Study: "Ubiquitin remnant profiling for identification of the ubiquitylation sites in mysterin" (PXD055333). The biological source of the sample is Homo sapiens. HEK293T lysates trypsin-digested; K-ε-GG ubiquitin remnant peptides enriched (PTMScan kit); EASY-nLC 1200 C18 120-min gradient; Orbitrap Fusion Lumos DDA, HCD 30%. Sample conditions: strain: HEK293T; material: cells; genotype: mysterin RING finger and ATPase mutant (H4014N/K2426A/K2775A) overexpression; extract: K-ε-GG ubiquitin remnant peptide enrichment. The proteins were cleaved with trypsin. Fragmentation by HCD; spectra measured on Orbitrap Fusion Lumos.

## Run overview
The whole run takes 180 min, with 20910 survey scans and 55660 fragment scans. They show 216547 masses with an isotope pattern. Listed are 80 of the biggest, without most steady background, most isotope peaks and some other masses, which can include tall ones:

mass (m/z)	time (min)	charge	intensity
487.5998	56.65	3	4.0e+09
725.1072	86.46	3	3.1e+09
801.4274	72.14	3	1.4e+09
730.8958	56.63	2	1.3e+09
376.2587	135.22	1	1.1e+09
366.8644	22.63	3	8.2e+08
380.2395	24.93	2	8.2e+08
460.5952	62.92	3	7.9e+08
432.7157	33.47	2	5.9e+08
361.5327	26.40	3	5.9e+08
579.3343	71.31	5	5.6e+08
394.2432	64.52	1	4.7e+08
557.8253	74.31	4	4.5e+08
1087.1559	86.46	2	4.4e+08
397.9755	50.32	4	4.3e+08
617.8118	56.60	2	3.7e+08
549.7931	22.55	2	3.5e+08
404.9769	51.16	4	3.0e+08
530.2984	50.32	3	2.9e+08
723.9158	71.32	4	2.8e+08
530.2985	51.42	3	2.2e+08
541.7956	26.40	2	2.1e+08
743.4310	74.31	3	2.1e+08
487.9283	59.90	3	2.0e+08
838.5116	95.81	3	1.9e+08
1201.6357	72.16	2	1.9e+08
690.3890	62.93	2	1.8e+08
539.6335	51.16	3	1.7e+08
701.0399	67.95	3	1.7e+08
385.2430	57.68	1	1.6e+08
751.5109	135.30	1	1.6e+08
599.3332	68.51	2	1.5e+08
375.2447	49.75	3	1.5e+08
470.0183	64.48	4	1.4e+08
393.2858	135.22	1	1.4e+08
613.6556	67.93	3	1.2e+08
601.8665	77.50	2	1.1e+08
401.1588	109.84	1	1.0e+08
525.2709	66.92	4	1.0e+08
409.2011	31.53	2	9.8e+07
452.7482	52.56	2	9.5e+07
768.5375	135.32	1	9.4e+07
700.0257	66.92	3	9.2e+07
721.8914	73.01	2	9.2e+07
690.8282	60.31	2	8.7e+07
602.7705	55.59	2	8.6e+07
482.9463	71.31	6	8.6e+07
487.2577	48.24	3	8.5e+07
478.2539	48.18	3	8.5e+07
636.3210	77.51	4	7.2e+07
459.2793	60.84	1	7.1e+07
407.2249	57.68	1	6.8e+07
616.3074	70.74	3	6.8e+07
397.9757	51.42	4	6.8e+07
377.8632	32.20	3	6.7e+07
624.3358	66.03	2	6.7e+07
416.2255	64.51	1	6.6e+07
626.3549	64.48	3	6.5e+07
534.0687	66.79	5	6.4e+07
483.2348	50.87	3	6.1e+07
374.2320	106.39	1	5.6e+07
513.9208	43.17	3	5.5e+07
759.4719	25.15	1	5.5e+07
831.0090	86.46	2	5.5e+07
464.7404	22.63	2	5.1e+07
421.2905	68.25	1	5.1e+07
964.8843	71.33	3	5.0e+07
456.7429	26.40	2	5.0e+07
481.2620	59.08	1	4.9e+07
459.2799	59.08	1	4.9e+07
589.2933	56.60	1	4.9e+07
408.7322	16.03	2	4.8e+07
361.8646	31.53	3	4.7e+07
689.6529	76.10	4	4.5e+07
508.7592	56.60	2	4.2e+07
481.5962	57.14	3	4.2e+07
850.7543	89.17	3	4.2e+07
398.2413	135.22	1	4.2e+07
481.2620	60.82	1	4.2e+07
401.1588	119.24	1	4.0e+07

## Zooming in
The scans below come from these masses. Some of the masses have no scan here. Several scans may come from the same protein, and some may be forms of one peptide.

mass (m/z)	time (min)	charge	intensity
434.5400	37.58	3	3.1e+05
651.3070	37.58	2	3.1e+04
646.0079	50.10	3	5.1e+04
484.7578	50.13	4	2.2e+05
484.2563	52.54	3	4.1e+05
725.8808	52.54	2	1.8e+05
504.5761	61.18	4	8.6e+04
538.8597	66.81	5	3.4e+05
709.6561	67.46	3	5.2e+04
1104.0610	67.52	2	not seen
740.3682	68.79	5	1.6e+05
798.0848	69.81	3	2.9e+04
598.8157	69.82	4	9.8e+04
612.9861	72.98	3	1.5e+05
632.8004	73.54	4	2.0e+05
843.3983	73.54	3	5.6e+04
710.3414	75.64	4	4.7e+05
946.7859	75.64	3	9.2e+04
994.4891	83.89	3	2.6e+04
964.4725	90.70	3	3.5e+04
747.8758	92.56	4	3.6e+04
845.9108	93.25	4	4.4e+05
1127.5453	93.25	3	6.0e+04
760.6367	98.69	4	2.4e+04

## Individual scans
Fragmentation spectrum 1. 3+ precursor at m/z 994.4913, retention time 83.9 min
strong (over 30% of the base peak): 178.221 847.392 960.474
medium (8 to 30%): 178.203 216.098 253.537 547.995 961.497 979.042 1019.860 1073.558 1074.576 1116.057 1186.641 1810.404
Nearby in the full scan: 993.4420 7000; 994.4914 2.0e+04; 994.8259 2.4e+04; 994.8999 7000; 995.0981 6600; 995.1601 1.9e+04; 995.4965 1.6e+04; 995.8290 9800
Interpreted peaks:
847.392  y8
960.474  y9
1073.558  y10
1186.641  y11
216.098  b2
Call: NTEYFNQLK[GG]DNSNIILLGDSQGDLR, probability 60%

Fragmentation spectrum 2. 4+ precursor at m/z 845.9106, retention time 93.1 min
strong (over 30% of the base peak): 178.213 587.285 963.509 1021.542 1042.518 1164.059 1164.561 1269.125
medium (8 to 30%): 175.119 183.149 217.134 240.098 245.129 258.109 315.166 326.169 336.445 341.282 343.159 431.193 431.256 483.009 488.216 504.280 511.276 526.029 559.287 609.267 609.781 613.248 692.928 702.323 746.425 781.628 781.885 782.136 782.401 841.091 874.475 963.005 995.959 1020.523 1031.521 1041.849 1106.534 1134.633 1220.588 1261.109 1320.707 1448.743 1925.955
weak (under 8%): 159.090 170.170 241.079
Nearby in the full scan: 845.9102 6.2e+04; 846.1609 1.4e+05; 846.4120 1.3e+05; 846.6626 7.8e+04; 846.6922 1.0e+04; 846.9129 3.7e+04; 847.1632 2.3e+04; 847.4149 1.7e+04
Interpreted peaks:
175.119  y1
504.280  y4
746.425  y5
874.475  y6
1021.542  y7
511.276  y7 2+
1134.633  y8
1320.707  y9
1448.743  y10
963.005  y14 2+
1020.523  y15 2+
1106.534  y17 2+
1164.059  y18 2+
1220.588  y19 2+
1269.125  y20 2+
1041.849  y26 3+
258.109  b2
240.098  b2-H2O
241.079  b2-NH3
217.134  internal PF-CO
245.129  internal PF
326.169  internal PLD
343.159  internal GEGV
431.193  internal PFGE
488.216  internal PFGEG
587.285  internal PFGEGV
613.248  internal PLDGDD
159.090  imm W
963.509  y14 2+ isotope
1164.561  y18 2+ isotope
Call: EQPFGEGVPLDGDDPEHIQWIFQK[GG]SLER, probability 99%

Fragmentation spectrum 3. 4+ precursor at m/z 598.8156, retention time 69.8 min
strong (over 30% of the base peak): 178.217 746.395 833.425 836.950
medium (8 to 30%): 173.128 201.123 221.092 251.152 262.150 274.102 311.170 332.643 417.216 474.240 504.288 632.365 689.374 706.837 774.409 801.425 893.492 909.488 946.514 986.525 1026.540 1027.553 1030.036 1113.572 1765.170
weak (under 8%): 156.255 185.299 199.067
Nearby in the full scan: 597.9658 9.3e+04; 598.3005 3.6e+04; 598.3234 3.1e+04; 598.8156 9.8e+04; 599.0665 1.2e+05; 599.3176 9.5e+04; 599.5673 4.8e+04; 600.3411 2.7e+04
Interpreted peaks:
262.150  y2
504.288  y3
689.374  y5
746.395  y6
833.425  y7
417.216  y7 2+
946.514  y8
801.425  y14 2+
836.950  y15 2+
893.492  y16 2+
986.525  y18 2+
1030.036  y19 2+
221.092  b2
173.128  internal IS-CO
201.123  internal IS
274.102  internal SGE
Call: YGISGELAMRPLASLSGGQK[GG]SR, probability 99%

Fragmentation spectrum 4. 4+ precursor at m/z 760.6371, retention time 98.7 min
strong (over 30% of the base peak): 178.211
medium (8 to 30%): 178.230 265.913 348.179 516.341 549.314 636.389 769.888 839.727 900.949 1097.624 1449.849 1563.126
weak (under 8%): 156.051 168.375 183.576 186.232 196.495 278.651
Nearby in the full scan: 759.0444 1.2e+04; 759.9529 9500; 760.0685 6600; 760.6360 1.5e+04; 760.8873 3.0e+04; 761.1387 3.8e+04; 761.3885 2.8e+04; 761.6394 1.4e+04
Interpreted peaks:
1097.624  y8
549.314  y8 2+
769.888  y11 2+
900.949  y13 2+
Call: FSPPILQLDEVDFYYDPK[GG]HVIFSR, probability 60%

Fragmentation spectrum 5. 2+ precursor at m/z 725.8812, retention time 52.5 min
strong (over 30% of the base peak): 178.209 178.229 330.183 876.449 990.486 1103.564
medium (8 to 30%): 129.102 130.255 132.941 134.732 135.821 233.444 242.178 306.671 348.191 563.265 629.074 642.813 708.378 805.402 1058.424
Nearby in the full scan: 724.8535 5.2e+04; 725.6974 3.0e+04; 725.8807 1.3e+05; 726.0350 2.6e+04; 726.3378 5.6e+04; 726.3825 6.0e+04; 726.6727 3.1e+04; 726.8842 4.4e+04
Interpreted peaks:
563.265  y5
805.402  y6
990.486  y8
1103.564  y9
348.191  b3
129.102  y1-H2O
330.183  b3-H2O
Call: FSILNAK[GG]GEETK, probability 90%

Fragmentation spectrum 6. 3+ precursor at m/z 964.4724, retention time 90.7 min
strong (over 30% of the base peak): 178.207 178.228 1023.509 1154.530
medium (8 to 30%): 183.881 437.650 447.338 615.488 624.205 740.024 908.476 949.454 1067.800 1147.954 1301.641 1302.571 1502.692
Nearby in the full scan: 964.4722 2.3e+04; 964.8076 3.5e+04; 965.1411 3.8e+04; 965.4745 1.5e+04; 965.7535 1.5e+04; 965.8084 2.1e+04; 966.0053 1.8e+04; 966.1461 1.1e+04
Interpreted peaks:
908.476  y8
1023.509  y9
1154.530  y10
1502.692  y13
949.454  b9
Call: [Gln->pyro-Glu]-QAGVYHPNVK[GG]VVSNFMDFDETGVLK, probability 60%

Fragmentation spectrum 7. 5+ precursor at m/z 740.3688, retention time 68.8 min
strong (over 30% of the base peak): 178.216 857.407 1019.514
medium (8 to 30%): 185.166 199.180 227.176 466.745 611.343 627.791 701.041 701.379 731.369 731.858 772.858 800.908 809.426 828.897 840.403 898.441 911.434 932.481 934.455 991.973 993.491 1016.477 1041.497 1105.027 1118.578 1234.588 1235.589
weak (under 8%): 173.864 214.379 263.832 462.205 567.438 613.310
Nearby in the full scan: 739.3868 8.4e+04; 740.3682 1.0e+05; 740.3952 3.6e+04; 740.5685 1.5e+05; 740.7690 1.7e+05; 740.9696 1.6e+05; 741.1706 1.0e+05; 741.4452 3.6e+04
Interpreted peaks:
932.481  y8
466.745  y8 2+
1019.514  y9
1118.578  y10
898.441  b7
828.897  b14 2+
857.407  b15 2+
934.455  b17 2+
1105.027  b20 2+
800.908  y13-NH3 2+
185.166  a2
Call: VLQHYQESDKGEELGPGNVQK[GG]EVSSSFDHVIK, probability 90%

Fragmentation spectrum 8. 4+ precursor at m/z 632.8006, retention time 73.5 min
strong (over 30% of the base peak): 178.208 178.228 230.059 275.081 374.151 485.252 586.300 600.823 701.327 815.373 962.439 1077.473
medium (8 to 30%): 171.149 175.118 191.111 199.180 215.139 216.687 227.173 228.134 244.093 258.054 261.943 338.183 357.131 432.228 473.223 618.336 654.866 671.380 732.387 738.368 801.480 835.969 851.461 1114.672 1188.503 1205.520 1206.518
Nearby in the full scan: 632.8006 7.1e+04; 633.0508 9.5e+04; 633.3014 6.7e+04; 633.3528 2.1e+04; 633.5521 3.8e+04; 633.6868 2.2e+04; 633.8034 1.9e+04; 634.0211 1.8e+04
Interpreted peaks:
175.118  y1
338.183  y2
485.252  y3
586.300  y4
701.327  y5
815.373  y6
962.439  y7
1077.473  y8
1205.520  y9
275.081  b2
374.151  b3
473.223  b4
1188.503  y9-NH3
258.054  b2-NH3
244.093  internal QD
738.368  internal PHFNK[GG]
1206.518  y9 isotope
Call: C[Carbamidomethyl]NVVPHFNK[GG]IQDFNDTFYR, probability 99%

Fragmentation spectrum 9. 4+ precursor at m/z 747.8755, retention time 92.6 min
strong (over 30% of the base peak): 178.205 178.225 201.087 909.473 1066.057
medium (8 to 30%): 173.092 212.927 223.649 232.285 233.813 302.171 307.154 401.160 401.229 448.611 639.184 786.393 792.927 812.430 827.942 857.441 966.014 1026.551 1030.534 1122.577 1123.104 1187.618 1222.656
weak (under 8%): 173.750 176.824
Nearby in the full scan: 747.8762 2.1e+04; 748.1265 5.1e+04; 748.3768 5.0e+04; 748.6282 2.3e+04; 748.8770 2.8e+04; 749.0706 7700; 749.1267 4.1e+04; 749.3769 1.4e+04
Interpreted peaks:
857.441  y8
827.942  y14 2+
909.473  y15 2+
966.014  y16 2+
1030.534  y17 2+
1066.057  y18 2+
201.087  b2
173.092  a2
Call: AEGSEAAELAEIYAK[GG]LEEIEADKAPAR, probability 85%

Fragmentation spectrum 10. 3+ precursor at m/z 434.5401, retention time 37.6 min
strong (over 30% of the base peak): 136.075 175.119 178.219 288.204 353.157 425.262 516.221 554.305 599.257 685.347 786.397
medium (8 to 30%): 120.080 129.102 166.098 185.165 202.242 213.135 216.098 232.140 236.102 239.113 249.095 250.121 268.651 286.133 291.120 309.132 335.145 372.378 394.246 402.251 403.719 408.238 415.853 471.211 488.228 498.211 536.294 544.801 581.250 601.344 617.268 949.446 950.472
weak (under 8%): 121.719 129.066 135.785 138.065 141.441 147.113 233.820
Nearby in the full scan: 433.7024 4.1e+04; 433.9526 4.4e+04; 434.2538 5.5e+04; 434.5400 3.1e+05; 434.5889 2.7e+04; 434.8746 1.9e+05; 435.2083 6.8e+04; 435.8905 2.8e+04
Interpreted peaks:
175.119  y1
288.204  y2
425.262  y3
213.135  y3 2+
554.305  y4
685.347  y5
786.397  y6
949.446  y7
239.113  b2
353.157  b3
516.221  b4
617.268  b5
408.238  y3-NH3
536.294  y4-H2O
268.651  y4-H2O 2+
335.145  b3-H2O
498.211  b4-H2O
599.257  b5-H2O
488.228  a4
216.098  internal TN
136.075  imm Y
Call: HTNYTMEHIR, probability 99%

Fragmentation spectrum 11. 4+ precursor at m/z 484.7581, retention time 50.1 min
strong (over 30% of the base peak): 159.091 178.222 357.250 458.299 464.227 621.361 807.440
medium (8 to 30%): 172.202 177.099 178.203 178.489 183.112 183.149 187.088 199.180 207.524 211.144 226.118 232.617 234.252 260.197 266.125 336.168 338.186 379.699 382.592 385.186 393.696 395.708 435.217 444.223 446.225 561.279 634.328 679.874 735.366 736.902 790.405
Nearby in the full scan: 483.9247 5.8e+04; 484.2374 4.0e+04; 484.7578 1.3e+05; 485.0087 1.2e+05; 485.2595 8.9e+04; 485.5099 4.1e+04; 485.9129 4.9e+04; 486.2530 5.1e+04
Interpreted peaks:
260.197  y2
357.250  y3
458.299  y4
621.361  y5
807.440  y6
736.902  y11 2+
336.168  b3
464.227  b4
232.617  b4 2+
561.279  b5
393.696  b7 2+
444.223  b8 2+
395.708  y6-NH3 2+
385.186  b7-NH3 2+
435.217  b8-H2O 2+
183.149  internal PI-CO
211.144  internal PI
226.118  internal QP
266.125  internal HQ
159.091  imm W
Call: PTHQPPQTK[GG]WYTPIK, probability 99%

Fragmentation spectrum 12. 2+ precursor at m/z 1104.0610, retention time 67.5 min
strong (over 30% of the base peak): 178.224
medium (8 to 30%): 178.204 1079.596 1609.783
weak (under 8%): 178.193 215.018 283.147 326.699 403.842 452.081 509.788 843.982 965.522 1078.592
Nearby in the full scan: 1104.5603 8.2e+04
Interpreted peaks:
965.522  y8
1078.592  y9
1079.596  y9 isotope
Call: VQEK[GG]C[Carbamidomethyl]QLEINFNTLQTK, probability 55%

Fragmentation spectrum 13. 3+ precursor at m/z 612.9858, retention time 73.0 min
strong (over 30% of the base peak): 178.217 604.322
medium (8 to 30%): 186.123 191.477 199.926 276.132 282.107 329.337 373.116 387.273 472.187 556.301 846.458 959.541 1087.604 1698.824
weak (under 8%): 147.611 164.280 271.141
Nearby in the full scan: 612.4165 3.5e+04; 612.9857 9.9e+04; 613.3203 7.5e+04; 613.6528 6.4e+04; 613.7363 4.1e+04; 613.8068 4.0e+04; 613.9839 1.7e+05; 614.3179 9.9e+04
Interpreted peaks:
604.322  y5
846.458  y6
959.541  y7
1087.604  y8
373.116  b3-H2O
472.187  b4-H2O
276.132  internal FQ
Call: EC[Carbamidomethyl]TVLFQIK[GG]PQGFR, probability 90%

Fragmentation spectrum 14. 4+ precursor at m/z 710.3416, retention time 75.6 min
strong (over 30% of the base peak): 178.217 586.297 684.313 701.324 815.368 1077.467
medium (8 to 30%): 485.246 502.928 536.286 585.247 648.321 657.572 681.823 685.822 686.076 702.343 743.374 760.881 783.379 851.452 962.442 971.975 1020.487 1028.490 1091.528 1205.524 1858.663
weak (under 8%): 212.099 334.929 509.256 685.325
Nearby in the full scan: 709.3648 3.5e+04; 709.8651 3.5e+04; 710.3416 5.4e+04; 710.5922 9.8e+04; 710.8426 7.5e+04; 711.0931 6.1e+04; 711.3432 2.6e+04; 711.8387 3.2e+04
Compared with scan 8, this peptide measures about 310.16 Da heavier. The peaks in common include scan 8's y3, y4, y5, y6, y7, y8 and y9. Moved by the same mass: scan 8's b2 to 585.247 (b5 here), b3 to 684.313 (b6 here), b4 to 783.379 (b7 here).
Interpreted peaks:
485.246  y3
586.297  y4
701.324  y5
815.368  y6
962.442  y7
1077.467  y8
1205.524  y9
1028.490  y15 2+
585.247  b5
684.313  b6
783.379  b7
509.256  b9 2+
760.881  b12 2+
851.452  internal PHFNK[GG]I
Call: VPNC[Carbamidomethyl]NVVPHFNK[GG]IQDFNDTFYR, probability 99%

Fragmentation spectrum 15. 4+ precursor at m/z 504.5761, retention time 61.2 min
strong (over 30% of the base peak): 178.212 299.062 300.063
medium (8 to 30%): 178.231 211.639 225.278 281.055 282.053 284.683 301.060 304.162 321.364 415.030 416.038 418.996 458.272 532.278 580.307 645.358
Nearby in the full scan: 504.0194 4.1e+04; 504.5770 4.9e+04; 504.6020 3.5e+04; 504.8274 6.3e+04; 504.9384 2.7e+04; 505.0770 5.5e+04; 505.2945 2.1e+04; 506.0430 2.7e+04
Interpreted peaks: nothing assigned
Call: no reliable match

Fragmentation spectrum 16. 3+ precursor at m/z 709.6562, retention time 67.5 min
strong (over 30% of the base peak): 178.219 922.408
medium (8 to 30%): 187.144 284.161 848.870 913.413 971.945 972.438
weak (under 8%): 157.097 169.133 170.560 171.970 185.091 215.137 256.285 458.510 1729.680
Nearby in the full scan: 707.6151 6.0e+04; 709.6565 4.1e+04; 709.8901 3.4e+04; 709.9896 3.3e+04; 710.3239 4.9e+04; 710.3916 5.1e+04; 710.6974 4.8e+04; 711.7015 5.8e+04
Interpreted peaks:
848.870  y13 2+
922.408  y14 2+
971.945  y15 2+
185.091  b2
284.161  b3
913.413  y14-H2O 2+
157.097  a2
Call: SPVFSAMFEHEMEESK[GG]K, probability 55%

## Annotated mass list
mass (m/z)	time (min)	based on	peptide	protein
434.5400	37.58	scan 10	HTNYTMEHIR	ACTN4 (or a close relative)
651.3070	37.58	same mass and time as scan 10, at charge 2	HTNYTMEHIR	ACTN4 (or a close relative)
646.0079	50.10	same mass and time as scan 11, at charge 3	PTHQPPQTK[GG]WYTPIK	ANTXR2
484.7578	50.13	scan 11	PTHQPPQTK[GG]WYTPIK	ANTXR2
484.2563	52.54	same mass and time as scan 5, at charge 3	FSILNAK[GG]GEETK	SPOP
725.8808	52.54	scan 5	FSILNAK[GG]GEETK	SPOP
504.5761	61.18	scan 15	unassigned	-
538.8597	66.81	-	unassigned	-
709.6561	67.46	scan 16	SPVFSAMFEHEMEESK[GG]K (uncertain)	SPOP, if the peptide is right
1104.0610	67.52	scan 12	VQEK[GG]C[Carbamidomethyl]QLEINFNTLQTK (uncertain)	ACTN4 (or a close relative), if the peptide is right
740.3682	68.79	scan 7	VLQHYQESDKGEELGPGNVQK[GG]EVSSSFDHVIK	MTCH2
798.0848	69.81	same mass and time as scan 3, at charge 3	YGISGELAMRPLASLSGGQK[GG]SR	ABCF3
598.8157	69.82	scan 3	YGISGELAMRPLASLSGGQK[GG]SR	ABCF3
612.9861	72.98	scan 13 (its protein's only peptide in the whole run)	EC[Carbamidomethyl]TVLFQIK[GG]PQGFR	RAD51C (rests on one peptide)
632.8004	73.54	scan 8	C[Carbamidomethyl]NVVPHFNK[GG]IQDFNDTFYR	UBA3
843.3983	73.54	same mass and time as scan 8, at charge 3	C[Carbamidomethyl]NVVPHFNK[GG]IQDFNDTFYR	UBA3
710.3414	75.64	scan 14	VPNC[Carbamidomethyl]NVVPHFNK[GG]IQDFNDTFYR	UBA3
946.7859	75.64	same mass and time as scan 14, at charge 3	VPNC[Carbamidomethyl]NVVPHFNK[GG]IQDFNDTFYR	UBA3
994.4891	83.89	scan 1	NTEYFNQLK[GG]DNSNIILLGDSQGDLR (uncertain)	NT5C3A, if the peptide is right
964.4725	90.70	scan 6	[Gln->pyro-Glu]-QAGVYHPNVK[GG]VVSNFMDFDETGVLK (uncertain)	NT5C3A, if the peptide is right
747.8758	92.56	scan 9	AEGSEAAELAEIYAK[GG]LEEIEADKAPAR	ABCF3
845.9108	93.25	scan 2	EQPFGEGVPLDGDDPEHIQWIFQK[GG]SLER	UBA3
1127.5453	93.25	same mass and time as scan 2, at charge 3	EQPFGEGVPLDGDDPEHIQWIFQK[GG]SLER	UBA3
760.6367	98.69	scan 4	FSPPILQLDEVDFYYDPK[GG]HVIFSR (uncertain)	ABCF3, if the peptide is right

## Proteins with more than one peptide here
- Scans 2, 8 and 14: 3 peptides of NEDD8-activating enzyme E1 catalytic subunit (UBA3, Q8TBC4). These scans cover residues 136-157 and 261-288 of its 463 residues.
- Scans 3 and 9: 2 peptides of ATP-binding cassette sub-family F member 3 (ABCF3, Q9NUQ8). These scans cover residues 280-306 and 597-618 of its 709 residues. Scan 4 may belong here too.